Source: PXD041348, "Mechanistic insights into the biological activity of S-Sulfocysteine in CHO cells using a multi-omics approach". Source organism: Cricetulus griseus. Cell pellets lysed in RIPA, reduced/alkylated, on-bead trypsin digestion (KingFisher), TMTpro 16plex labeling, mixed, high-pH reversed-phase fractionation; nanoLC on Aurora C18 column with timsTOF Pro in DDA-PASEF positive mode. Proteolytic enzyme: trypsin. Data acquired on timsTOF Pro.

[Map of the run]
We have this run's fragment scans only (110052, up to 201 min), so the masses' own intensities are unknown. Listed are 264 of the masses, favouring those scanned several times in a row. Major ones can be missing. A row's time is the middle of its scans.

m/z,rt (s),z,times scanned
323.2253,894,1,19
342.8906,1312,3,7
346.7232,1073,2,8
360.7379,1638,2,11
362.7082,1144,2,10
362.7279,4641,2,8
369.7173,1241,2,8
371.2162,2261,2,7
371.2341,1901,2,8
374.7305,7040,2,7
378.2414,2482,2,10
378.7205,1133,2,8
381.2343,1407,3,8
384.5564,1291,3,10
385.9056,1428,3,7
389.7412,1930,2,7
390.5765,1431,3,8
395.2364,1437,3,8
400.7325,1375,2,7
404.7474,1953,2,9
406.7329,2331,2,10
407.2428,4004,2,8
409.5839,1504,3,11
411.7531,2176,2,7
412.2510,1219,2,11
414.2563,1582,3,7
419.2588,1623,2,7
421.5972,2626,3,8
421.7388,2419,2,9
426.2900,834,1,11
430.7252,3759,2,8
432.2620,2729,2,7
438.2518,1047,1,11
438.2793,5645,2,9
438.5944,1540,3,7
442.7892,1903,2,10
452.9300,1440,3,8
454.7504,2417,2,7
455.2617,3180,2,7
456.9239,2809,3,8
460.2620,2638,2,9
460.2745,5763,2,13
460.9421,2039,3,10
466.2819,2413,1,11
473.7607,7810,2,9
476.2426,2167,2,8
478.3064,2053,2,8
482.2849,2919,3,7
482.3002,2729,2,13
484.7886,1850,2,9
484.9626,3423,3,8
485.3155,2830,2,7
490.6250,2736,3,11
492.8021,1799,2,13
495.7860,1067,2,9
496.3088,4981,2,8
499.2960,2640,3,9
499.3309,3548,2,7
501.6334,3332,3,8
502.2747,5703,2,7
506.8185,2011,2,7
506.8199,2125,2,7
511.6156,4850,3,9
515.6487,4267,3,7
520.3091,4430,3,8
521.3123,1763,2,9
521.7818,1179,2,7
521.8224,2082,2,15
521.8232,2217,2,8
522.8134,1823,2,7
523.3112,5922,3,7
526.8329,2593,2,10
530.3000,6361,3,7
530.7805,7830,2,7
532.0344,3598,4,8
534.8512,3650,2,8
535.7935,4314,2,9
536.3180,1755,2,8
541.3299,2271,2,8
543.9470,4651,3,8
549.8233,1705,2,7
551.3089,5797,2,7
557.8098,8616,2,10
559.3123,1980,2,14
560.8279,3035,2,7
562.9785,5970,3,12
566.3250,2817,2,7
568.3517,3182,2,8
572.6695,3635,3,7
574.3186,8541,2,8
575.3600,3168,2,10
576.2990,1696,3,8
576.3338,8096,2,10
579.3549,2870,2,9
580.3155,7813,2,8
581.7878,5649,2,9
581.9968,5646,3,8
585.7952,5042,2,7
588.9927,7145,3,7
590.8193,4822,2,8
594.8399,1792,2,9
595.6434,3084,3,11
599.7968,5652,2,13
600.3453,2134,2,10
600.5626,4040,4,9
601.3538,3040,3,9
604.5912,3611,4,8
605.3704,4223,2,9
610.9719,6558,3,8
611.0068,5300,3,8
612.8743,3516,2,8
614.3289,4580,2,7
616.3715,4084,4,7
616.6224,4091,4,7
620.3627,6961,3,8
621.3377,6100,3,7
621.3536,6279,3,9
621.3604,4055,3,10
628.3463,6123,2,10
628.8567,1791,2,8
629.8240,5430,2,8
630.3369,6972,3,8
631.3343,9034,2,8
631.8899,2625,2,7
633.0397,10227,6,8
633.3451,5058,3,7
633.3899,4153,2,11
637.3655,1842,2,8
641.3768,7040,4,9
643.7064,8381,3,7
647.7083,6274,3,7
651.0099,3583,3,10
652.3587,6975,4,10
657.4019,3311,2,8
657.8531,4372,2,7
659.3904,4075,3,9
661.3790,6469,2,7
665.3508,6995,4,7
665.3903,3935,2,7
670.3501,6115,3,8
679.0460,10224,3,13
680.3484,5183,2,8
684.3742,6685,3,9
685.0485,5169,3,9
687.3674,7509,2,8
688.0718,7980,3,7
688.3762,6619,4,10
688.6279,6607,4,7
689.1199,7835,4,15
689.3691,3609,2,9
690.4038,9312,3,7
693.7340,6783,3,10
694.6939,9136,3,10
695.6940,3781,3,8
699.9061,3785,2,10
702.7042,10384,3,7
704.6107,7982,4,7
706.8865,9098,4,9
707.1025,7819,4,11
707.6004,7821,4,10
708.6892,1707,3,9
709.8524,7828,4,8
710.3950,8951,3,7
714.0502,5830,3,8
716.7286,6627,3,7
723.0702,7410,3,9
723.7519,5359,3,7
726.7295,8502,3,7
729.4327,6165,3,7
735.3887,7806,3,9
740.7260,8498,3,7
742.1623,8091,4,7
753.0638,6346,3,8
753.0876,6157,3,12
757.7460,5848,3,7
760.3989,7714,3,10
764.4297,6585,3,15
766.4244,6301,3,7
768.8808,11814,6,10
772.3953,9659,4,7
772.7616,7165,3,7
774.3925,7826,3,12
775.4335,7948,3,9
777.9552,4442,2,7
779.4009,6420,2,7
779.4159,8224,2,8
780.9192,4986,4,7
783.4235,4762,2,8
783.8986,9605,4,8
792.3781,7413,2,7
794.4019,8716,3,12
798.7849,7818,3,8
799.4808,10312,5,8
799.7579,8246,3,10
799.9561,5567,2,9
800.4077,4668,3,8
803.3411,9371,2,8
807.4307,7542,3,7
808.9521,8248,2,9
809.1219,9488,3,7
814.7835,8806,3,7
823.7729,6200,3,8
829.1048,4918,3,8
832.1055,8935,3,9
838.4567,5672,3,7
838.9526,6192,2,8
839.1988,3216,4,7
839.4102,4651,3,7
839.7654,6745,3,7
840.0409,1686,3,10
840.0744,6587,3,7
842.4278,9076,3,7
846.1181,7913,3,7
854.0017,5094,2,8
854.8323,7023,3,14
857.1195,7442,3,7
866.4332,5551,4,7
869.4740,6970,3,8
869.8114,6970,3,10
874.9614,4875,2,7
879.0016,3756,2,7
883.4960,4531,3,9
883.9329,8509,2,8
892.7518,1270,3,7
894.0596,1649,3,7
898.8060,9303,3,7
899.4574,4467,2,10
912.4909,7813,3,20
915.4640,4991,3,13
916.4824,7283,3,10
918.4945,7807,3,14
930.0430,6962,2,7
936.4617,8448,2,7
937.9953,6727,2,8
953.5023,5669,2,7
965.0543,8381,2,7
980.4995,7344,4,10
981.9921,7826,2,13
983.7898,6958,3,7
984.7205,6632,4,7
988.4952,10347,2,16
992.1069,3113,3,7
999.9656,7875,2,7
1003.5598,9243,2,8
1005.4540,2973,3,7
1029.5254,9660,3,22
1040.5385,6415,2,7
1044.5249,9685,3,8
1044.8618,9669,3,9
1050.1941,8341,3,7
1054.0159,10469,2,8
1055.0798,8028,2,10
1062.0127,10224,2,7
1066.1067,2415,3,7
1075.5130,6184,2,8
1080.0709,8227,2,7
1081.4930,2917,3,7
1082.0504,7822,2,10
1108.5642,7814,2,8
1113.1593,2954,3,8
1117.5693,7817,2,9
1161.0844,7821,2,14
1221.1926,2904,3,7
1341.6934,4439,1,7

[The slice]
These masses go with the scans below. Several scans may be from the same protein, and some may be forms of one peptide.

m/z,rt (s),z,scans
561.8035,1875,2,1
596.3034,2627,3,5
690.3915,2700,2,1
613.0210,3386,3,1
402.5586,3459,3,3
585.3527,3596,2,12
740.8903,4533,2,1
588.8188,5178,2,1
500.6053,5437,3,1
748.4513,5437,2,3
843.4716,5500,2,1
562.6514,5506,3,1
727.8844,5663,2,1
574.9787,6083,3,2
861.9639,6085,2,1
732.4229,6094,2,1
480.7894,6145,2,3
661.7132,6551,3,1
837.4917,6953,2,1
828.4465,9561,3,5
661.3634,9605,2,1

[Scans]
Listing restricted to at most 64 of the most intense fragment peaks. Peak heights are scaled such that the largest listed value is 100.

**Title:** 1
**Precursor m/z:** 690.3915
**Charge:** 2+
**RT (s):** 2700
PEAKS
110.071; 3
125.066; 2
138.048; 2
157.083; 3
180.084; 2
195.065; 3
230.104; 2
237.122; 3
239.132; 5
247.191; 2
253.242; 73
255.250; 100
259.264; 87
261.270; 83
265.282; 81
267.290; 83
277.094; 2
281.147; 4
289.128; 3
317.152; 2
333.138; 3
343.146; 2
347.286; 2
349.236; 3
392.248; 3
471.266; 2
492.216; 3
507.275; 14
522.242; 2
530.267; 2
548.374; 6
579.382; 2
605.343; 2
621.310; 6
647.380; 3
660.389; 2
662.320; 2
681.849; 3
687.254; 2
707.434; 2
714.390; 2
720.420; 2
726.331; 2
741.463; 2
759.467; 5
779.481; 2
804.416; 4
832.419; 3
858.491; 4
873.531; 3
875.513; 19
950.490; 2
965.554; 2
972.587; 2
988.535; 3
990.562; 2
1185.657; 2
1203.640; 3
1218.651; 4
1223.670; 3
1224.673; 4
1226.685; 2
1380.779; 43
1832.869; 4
Fragment ions: no assignments
Suggested sequence: none found

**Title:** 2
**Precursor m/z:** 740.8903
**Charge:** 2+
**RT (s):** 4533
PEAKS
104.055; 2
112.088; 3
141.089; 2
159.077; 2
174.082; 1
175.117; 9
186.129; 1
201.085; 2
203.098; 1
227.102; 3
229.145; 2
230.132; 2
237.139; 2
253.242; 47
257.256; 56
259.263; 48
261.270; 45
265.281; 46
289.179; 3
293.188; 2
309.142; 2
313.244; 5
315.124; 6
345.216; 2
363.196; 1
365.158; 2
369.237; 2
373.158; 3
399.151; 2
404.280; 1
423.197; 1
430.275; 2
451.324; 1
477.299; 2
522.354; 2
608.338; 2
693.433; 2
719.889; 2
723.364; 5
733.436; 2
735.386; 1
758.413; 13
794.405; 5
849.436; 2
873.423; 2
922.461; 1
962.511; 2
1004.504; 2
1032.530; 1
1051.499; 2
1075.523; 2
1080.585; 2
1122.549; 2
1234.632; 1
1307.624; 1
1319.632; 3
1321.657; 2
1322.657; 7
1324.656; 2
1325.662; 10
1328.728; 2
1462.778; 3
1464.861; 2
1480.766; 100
Fragment ions: 175.12 [y1]; 430.28 [y4]; 758.41 [y7]; 1075.52 [y10]; 477.30 [b2]; 608.34 [b3]; 723.36 [b4]; 794.41 [b5]; 922.46 [b6]; 1051.50 [b7]; 1122.55 [b8]; 1480.77 [parent]; 104.06 [immonium M]; 112.09 [immonium R-NH3]
Suggested sequence: (tmtpro)-TAMDAQEALAR
Chance of being right: 90%
From: Zinc finger CCHC domain-containing protein 8 (H671_4g12372, A0A061I7G8)

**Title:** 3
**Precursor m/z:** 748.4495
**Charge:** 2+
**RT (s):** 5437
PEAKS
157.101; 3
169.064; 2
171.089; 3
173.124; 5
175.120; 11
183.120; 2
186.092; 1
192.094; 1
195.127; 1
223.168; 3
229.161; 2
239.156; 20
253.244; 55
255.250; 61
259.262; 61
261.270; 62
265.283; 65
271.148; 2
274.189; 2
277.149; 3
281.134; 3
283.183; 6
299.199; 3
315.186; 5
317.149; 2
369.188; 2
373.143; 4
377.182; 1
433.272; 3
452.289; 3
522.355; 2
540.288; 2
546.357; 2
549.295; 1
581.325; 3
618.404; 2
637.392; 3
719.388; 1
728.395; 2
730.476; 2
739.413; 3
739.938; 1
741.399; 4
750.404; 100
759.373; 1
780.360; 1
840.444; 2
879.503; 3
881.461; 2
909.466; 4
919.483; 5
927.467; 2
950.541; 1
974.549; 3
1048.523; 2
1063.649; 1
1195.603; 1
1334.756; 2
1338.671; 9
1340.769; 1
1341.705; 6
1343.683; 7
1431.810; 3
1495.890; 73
Fragment ions: 522.36 [y2]; 637.39 [y3]; 879.50 [y5]; 950.54 [y6]; 1063.65 [y7]; 433.27 [b1]; 546.36 [b2]; 730.48 [b4]; 974.55 [b6]; 739.94 [parent-NH3++]; 1495.89 [parent]
Suggested sequence: (tmtpro)-QLALEDAK(tmtpro)
Chance of being right: 90%
From: LOW QUALITY PROTEIN: la-related protein 1 isoform X2 (Larp1, A0A8C2MEK4)

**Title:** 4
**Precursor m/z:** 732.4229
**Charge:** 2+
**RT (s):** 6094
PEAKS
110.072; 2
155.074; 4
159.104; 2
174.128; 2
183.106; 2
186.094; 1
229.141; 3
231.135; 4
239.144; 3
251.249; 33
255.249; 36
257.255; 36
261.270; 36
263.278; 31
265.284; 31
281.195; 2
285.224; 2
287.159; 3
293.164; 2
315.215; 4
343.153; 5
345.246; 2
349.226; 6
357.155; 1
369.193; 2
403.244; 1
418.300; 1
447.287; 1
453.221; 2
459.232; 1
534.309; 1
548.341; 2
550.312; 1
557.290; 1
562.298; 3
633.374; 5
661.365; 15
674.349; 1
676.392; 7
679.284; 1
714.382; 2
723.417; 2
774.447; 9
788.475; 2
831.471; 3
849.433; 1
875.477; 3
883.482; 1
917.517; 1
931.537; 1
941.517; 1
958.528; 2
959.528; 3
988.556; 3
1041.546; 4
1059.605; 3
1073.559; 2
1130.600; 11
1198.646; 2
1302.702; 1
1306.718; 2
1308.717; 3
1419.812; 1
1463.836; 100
Fragment ions: 788.48 [y8]; 917.52 [y9]; 418.30 [b1]; 676.39 [b3]; 875.48 [b6]; 988.56 [b7]; 723.42 [parent-H2O++]
Suggested sequence: (tmtpro)-IEEAGAIISTR
Chance of being right: 50%
From: Cytosolic acyl coenzyme A thioester hydrolase (Acot7, A0A8C2LKR1), if the peptide is right

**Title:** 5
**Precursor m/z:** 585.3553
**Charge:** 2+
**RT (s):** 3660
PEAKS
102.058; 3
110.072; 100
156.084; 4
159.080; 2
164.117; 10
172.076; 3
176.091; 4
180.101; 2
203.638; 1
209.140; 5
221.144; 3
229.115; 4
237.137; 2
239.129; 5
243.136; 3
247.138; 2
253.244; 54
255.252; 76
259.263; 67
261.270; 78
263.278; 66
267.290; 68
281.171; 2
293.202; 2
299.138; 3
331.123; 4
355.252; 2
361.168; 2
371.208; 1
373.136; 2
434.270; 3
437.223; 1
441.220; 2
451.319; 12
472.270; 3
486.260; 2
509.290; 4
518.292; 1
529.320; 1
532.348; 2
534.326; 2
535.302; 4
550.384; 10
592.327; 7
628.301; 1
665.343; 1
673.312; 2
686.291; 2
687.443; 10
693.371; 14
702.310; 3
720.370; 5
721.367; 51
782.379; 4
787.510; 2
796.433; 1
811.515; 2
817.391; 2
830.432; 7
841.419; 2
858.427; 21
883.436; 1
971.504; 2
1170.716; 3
Fragment ions: no assignments
Suggested sequence: no confident match

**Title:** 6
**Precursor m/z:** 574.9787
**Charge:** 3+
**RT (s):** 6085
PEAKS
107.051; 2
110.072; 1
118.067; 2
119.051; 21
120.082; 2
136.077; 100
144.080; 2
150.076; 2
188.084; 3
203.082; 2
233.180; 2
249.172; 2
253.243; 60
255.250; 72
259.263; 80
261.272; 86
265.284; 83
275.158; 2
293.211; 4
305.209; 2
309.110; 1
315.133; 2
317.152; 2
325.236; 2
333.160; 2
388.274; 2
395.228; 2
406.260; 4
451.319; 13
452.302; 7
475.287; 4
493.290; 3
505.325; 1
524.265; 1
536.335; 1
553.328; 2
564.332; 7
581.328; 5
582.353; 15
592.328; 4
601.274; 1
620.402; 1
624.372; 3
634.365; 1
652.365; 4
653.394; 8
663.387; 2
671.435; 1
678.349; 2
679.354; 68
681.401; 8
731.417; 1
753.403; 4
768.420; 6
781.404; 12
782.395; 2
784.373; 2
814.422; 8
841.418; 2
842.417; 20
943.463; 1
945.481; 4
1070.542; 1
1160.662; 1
Fragment ions: 451.32 [y1]; 582.35 [y2]; 653.39 [y3]; 768.42 [y4]; 406.26 [b1]; 493.29 [b2]; 564.33 [b3]; 679.35 [b4]; 842.42 [b5]; 475.29 [b2-H2O]; 536.34 [a3]; 814.42 [a5]; 136.08 [immonium Y]
Suggested sequence: (tmtpro)-TSADYIDAMK(tmtpro)
Chance of being right: 99%
From: NPC intracellular cholesterol transporter 1 precursor (NPC1, Q9JLG3)

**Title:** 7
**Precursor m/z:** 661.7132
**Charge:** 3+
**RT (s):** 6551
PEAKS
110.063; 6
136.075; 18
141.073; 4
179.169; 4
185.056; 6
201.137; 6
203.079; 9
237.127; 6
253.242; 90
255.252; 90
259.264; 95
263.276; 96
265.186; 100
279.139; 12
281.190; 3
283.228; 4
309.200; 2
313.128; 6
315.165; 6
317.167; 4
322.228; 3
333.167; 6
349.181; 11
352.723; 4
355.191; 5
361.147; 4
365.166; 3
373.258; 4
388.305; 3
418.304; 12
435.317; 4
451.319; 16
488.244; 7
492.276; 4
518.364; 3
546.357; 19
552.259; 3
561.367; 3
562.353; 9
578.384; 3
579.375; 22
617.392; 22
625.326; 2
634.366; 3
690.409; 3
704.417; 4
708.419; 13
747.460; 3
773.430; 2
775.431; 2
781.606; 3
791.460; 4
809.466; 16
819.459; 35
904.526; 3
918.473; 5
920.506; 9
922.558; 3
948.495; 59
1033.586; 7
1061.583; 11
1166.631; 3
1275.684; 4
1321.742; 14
Fragment ions: 451.32 [y1]; 579.38 [y2]; 708.42 [y3]; 809.47 [y4]; 922.56 [y5]; 418.30 [b1]; 546.36 [b2]; 617.39 [b3]; 704.42 [b4]; 819.46 [b5]; 948.50 [b6]; 1061.58 [b7]; 561.37 [y2-H2O]; 562.35 [y2-NH3]; 690.41 [y3-H2O]; 791.46 [y4-H2O]; 904.53 [y5-H2O]; 518.36 [a2]; 920.51 [a6]; 1033.59 [a7]
Suggested sequence: (tmtpro)-LQASDELLTEQK(tmtpro)
Chance of being right: 99%
From: RAD50-interacting protein 1 (H671_1g3068, A0A061IIM7)

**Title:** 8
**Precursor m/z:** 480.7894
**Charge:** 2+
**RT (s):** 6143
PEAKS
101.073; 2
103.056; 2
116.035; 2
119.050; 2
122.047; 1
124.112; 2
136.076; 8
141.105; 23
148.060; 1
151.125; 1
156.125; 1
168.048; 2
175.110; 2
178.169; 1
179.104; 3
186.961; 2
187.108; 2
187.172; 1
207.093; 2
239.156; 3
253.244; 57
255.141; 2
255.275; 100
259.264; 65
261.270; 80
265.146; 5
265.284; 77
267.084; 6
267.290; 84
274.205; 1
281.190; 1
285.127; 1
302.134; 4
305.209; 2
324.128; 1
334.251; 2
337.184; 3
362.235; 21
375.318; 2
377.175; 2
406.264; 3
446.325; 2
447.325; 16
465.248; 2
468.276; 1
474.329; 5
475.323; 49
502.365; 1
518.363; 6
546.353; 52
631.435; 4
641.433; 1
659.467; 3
Fragment ions: no assignments
Suggested sequence: unidentified

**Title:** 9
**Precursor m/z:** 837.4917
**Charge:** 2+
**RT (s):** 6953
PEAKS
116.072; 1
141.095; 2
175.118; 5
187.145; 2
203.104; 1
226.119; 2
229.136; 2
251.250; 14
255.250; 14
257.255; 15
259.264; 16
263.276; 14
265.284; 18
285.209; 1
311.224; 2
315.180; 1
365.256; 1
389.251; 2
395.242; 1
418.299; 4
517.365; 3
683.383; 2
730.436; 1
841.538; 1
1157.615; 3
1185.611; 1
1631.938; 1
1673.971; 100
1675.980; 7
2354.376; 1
Fragment ions: 175.12 [y1]; 389.25 [y3]; 1157.62 [y10]; 418.30 [b1]; 517.37 [b2]; 841.54 [b5]; 1673.97 [parent]
Suggested sequence: (tmtpro)-IVPQVETVDTLR
Chance of being right: 90%
From: Mitogen-activated protein kinase kinase kinase 4 (Map3k4, A0A8C2N0Z6)

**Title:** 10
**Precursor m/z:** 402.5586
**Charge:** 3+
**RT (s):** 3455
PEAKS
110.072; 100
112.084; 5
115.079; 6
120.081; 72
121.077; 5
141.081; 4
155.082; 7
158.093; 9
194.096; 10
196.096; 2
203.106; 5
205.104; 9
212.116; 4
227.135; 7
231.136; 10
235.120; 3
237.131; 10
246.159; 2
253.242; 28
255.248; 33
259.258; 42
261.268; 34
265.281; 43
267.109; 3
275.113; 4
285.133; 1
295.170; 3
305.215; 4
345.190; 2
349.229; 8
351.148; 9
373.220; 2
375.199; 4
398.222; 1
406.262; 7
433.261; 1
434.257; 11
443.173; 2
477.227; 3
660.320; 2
Fragment ions: 246.16 [y2]; 375.20 [y3]; 434.26 [b1]; 158.09 [y1-NH3]; 406.26 [a1]; 398.22 [LFH internal]; 110.07 [immonium H]; 120.08 [immonium F]; 305.22 [tag ion]
Suggested sequence: (tmtpro)-ELFHEAR
Chance of being right: 80%
From: Mitogen-activated protein kinase kinase kinase 4 (Map3k4, A0A8C2N0Z6), if the peptide is right

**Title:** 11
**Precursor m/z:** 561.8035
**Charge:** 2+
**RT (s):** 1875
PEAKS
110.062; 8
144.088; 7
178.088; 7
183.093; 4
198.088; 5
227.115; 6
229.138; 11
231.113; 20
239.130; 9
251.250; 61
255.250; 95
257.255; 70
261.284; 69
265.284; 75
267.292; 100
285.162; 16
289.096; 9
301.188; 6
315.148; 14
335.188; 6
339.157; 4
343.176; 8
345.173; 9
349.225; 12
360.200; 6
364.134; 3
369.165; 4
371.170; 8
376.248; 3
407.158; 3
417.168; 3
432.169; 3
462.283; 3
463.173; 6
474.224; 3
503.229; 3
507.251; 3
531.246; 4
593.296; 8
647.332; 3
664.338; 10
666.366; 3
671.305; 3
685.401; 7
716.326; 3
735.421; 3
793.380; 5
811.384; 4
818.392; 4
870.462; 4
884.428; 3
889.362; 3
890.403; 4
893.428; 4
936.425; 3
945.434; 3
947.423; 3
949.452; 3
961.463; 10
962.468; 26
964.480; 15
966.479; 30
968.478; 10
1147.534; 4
Fragment ions: 360.20 [y3]; 376.25 [b1]; 593.30 [b3]; 664.34 [b4]; 343.18 [y3-NH3]
Suggested sequence: (tmtpro)-AGC(cam)AVNAR
Chance of being right: 90%
From: RAD50-interacting protein 1 (H671_1g3068, A0A061IIM7)

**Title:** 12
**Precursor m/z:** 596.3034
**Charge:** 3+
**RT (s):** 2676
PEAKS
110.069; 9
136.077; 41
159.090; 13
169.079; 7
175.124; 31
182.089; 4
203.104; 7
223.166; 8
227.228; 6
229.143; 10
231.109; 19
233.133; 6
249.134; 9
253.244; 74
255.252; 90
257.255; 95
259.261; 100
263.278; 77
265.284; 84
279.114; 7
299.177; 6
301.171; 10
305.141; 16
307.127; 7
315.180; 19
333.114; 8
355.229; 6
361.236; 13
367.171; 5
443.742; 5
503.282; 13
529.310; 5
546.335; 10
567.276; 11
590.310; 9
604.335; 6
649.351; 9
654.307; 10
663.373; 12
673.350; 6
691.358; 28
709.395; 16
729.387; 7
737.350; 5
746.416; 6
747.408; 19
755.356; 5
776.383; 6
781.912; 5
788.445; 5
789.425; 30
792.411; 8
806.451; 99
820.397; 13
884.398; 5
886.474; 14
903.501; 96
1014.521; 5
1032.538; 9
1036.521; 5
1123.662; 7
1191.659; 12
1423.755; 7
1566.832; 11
Fragment ions: no assignments
Suggested sequence: no confident match

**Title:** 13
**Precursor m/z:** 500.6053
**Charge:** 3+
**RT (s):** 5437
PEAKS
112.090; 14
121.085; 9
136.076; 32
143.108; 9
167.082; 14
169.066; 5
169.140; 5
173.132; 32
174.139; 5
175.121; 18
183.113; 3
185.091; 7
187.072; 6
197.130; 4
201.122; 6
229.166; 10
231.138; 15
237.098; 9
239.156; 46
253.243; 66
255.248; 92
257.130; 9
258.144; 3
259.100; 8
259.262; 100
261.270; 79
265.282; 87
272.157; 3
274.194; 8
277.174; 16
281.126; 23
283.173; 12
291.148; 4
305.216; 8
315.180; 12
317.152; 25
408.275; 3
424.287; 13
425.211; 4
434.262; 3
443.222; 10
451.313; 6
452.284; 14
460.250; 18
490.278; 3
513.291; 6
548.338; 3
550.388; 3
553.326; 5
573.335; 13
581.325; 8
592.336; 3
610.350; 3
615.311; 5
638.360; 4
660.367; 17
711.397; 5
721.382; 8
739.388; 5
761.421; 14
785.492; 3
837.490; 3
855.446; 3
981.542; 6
Fragment ions: 175.12 [y1]; 460.25 [y4]; 573.34 [y5]; 660.37 [y6]; 761.42 [y7]; 452.28 [b1]; 581.33 [b2]; 739.39 [b4]; 443.22 [y4-NH3]; 721.38 [b4-H2O]; 424.29 [a1]; 553.33 [a2]; 610.35 [a3]; 711.40 [a4]; 305.22 [tag ion]
Suggested sequence: (tmtpro)-FEGTTSLGEVR
Chance of being right: 90%
From: VPS26 retromer complex component B (Vps26b, G3GTV9)

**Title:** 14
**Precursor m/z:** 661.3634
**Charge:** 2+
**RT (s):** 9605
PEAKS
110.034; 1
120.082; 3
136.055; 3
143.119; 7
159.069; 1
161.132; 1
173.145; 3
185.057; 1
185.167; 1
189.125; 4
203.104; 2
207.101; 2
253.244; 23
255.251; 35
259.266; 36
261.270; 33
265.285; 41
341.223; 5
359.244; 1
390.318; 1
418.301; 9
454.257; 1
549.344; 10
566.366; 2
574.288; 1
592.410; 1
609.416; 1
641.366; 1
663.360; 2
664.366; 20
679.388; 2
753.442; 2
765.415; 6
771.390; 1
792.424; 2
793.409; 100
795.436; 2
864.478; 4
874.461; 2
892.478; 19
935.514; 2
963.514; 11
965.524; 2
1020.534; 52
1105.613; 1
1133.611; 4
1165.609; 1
Fragment ions: 189.13 [y2]; 418.30 [b1]; 549.34 [b2]; 664.37 [b3]; 793.41 [b4]; 892.48 [b5]; 963.51 [b6]; 1020.53 [b7]; 1133.61 [b8]; 874.46 [b5-H2O]; 765.42 [a4]; 864.48 [a5]; 935.51 [a6]
Suggested sequence: (tmtpro)-LMDEVAGIVA
Chance of being right: 90%
From: Cytosolic acyl coenzyme A thioester hydrolase (Acot7, A0A8C2LKR1)

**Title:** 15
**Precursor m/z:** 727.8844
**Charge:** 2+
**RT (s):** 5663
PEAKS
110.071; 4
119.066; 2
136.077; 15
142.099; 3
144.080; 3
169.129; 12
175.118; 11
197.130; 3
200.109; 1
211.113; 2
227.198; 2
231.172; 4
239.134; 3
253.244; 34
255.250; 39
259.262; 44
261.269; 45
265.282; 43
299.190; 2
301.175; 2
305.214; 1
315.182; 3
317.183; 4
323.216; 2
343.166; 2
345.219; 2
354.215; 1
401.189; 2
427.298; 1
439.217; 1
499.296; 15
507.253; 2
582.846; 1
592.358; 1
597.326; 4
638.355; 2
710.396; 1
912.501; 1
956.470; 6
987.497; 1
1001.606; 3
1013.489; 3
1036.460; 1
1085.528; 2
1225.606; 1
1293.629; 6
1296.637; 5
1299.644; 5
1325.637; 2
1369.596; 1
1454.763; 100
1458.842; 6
Fragment ions: 175.12 [y1]; 499.30 [y5]; 987.50 [y9]; 597.33 [b2]; 710.40 [b3]; 956.47 [b5]; 1013.49 [b6]; 354.22 [y3-NH3]; 1454.76 [parent]; 136.08 [immonium Y]; 305.21 [tag ion]
Suggested sequence: (tmtpro)-YEIMDGAPVR
Chance of being right: 90%
From: VPS26 retromer complex component B (Vps26b, G3GTV9)

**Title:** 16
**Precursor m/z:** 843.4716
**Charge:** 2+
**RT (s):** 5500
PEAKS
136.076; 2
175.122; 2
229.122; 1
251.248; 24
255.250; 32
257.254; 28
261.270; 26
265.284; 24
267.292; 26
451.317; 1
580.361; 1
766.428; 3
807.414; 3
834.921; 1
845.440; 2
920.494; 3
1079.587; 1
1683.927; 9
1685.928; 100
Fragment ions: 451.32 [y1]; 580.36 [y2]; 766.43 [y3]; 1079.59 [y6]; 807.41 [b5]; 920.49 [b6]; 1685.93 [parent]
Suggested sequence: (tmtpro)-SQSAEIWEK(tmtpro)
Chance of being right: 90%
From: Zinc finger CCHC domain-containing protein 8 (H671_4g12372, A0A061I7G8)

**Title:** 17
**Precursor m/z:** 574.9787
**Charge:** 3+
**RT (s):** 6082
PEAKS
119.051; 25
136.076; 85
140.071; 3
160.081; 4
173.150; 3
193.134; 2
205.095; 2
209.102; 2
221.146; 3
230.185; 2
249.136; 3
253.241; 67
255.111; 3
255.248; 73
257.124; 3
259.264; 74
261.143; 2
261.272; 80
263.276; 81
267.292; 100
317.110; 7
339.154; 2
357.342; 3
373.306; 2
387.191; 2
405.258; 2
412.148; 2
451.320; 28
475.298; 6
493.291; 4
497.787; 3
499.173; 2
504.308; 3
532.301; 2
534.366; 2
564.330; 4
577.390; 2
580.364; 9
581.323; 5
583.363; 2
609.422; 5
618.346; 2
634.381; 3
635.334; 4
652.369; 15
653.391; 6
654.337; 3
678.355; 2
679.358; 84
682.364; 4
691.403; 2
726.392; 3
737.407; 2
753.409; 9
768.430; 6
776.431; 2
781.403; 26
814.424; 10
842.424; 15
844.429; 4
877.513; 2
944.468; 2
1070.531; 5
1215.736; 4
Same precursor as scan 6 and at about the same time. Shared peaks include scan 6's b2, b3, b4, b5, y1, y3 and y4.
Fragment ions: 451.32 [y1]; 653.39 [y3]; 768.43 [y4]; 493.29 [b2]; 564.33 [b3]; 679.36 [b4]; 842.42 [b5]; 1070.53 [b7]; 814.42 [a5]; 136.08 [immonium Y]
Suggested sequence: (tmtpro)-TSADYIDAMK(tmtpro)
Chance of being right: 99%
From: NPC intracellular cholesterol transporter 1 precursor (NPC1, Q9JLG3)

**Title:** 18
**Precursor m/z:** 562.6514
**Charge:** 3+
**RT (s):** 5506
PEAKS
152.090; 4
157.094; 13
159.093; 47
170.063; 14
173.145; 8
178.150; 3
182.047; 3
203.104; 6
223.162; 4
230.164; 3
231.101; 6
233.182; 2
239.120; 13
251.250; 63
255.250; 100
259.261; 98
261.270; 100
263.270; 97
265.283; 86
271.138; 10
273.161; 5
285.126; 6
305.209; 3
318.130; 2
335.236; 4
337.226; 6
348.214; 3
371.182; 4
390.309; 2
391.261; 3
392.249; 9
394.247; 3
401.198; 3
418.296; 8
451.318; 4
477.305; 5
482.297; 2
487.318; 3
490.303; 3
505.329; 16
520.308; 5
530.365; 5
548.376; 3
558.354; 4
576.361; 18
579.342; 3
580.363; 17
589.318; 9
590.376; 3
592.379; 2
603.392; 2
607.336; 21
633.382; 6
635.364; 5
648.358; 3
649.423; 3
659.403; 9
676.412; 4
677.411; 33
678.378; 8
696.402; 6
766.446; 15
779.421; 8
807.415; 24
Same neutral mass as scan 16, at another charge and at about the same time. The peaks in common include scan 16's b5, y1, y2 and y3.
Fragment ions: 451.32 [y1]; 580.36 [y2]; 766.45 [y3]; 392.25 [b1]; 520.31 [b2]; 607.34 [b3]; 678.38 [b4]; 807.42 [b5]; 589.32 [b3-H2O]; 579.34 [a3]; 779.42 [a5]; 159.09 [immonium W]
Suggested sequence: (tmtpro)-SQSAEIWEK(tmtpro)
Chance of being right: 99%
From: Zinc finger CCHC domain-containing protein 8 (H671_4g12372, A0A061I7G8)

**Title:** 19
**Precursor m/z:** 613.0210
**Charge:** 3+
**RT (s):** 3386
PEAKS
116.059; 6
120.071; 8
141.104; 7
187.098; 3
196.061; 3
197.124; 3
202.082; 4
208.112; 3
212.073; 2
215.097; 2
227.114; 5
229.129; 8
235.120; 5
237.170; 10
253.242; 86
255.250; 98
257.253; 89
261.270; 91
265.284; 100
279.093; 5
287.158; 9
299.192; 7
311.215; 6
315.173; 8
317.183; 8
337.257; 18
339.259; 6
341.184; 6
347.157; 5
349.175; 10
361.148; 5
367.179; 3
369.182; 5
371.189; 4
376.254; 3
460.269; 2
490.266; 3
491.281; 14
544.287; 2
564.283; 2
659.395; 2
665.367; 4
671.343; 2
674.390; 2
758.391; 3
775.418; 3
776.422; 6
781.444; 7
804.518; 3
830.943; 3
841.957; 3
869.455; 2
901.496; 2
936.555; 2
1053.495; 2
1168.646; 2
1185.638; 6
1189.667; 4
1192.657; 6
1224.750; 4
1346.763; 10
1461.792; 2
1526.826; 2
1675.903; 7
Fragment ions: no assignments
Suggested sequence: no confident match

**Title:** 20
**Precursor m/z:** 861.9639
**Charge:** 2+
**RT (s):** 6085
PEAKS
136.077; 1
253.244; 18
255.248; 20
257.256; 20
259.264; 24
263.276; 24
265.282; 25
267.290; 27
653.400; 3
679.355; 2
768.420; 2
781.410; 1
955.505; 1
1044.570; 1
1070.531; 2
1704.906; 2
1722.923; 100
Same neutral mass as scan 6, in a different charge state and at about the same time. Shared peaks include scan 6's b4, y3 and y4.
Fragment ions: 653.40 [y3]; 768.42 [y4]; 1044.57 [y6]; 679.36 [b4]; 955.51 [b6]; 1070.53 [b7]; 1722.92 [parent]; 136.08 [immonium Y]
Suggested sequence: (tmtpro)-TSADYIDAMK(tmtpro)
Chance of being right: 90%
From: NPC intracellular cholesterol transporter 1 precursor (NPC1, Q9JLG3)

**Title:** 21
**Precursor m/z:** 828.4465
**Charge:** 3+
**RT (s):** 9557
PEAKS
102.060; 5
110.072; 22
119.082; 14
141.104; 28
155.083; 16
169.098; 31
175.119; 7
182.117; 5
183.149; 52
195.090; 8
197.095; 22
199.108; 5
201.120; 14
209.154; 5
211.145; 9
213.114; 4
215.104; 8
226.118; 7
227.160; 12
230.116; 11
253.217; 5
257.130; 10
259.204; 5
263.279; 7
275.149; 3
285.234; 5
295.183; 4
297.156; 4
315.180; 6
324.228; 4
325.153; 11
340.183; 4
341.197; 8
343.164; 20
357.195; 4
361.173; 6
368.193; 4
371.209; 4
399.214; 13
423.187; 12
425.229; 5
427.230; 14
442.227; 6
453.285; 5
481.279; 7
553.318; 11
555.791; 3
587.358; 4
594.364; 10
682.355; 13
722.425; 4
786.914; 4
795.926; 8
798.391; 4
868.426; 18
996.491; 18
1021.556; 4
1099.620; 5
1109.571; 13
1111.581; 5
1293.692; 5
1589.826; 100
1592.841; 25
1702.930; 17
Fragment ions: 175.12 [y1]; 553.32 [y5]; 682.36 [y6]; 868.43 [y8]; 996.49 [y9]; 1109.57 [y10]; 1293.69 [y12]; 1589.83 [y16]; 1702.93 [y17]; 1021.56 [y20++]; 215.10 [b2]; 343.16 [b3]; 442.23 [b4]; 786.91 [y16-NH3++]; 197.10 [b2-H2O]; 325.15 [b3-H2O]; 141.10 [PA-CO internal]; 169.10 [PA internal]; 183.15 [PL-CO internal]; 211.15 [PL internal]; 226.12 [PAG internal]; 230.12 [TQ internal]; 297.16 [PAGA internal]; 324.23 [PLL internal]; 368.19 [PAGAA internal]; 481.28 [PAGAAL internal]; 110.07 [immonium H]
Suggested sequence: (ac)-ATQVEPLLPAGAALLQADEHGLAR
Chance of being right: 99%
From: LOW QUALITY PROTEIN: la-related protein 1 isoform X2 (Larp1, A0A8C2MEK4)

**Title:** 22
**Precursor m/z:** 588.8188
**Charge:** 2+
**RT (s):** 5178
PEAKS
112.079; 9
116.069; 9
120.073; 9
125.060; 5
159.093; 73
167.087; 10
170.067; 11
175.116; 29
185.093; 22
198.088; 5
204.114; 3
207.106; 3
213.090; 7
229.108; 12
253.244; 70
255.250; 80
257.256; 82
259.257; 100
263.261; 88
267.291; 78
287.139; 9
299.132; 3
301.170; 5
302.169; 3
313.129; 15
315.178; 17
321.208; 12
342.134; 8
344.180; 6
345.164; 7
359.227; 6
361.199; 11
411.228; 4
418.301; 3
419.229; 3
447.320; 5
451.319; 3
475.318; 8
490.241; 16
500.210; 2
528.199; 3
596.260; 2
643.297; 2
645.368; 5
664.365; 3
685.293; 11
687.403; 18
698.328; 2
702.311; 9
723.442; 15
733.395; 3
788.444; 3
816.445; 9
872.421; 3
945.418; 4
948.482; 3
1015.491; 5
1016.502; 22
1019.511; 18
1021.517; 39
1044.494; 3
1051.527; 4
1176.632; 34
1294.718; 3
Fragment ions: 175.12 [y1]; 361.20 [y2]; 490.24 [y3]; 702.31 [y5]; 475.32 [b2]; 687.40 [b4]; 816.45 [b5]; 685.29 [y5-NH3]; 447.32 [a2]; 788.44 [a5]; 1176.63 [parent]; 159.09 [immonium W]
Suggested sequence: (tmtpro)-GIPDEWR
Chance of being right: 90%
From: Zinc finger CCHC domain-containing protein 8 (H671_4g12372, A0A061I7G8)

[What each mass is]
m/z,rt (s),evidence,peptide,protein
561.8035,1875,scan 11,(tmtpro)-AGC(cam)AVNAR,RAD50-interacting protein 1 (A0A061IIM7)
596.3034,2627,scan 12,no label,-
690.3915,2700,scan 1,no label,-
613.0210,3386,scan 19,no label,-
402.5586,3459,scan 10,(tmtpro)-ELFHEAR (uncertain),"Map3k4, if the peptide is right"
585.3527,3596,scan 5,no label,-
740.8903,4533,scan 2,(tmtpro)-TAMDAQEALAR,Zinc finger CCHC domain-containing protein 8 (A0A061I7G8)
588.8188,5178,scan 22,(tmtpro)-GIPDEWR,Zinc finger CCHC domain-containing protein 8 (A0A061I7G8)
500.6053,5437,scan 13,(tmtpro)-FEGTTSLGEVR,Vps26b
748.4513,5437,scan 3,(tmtpro)-QLALEDAK(tmtpro),Larp1
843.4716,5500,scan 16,(tmtpro)-SQSAEIWEK(tmtpro),Zinc finger CCHC domain-containing protein 8 (A0A061I7G8)
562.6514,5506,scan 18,(tmtpro)-SQSAEIWEK(tmtpro),Zinc finger CCHC domain-containing protein 8 (A0A061I7G8)
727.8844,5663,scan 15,(tmtpro)-YEIMDGAPVR,Vps26b
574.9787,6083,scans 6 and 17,(tmtpro)-TSADYIDAMK(tmtpro),NPC1
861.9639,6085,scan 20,(tmtpro)-TSADYIDAMK(tmtpro),NPC1
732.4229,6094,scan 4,(tmtpro)-IEEAGAIISTR (only a guess),"Acot7, if the peptide is right"
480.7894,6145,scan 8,no label,-
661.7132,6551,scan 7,(tmtpro)-LQASDELLTEQK(tmtpro),RAD50-interacting protein 1 (A0A061IIM7)
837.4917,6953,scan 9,(tmtpro)-IVPQVETVDTLR,Map3k4
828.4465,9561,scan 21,(ac)-ATQVEPLLPAGAALLQADEHGLAR,Larp1
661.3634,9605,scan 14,(tmtpro)-LMDEVAGIVA,Acot7

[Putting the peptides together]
- Scans 2, 16, 18 and 22: 3 peptides of Zinc finger CCHC domain-containing protein 8 (H671_4g12372, A0A061I7G8). These scans cover residues 138-148, 256-264 and 576-582 of its 906 residues.
- Scans 3 and 21: 2 peptides of LOW QUALITY PROTEIN: la-related protein 1 isoform X2 (Larp1, A0A8C2MEK4). These scans cover residues 2-25 and 914-921 of its 1072 residues.
- Scans 7 and 11: 2 peptides of RAD50-interacting protein 1 (H671_1g3068, A0A061IIM7). These scans cover residues 291-302 and 376-383 of its 806 residues.
- Scans 13 and 15: 2 peptides of VPS26 retromer complex component B (Vps26b, G3GTV9). These scans cover residues 231-240 and 314-324 of its 336 residues.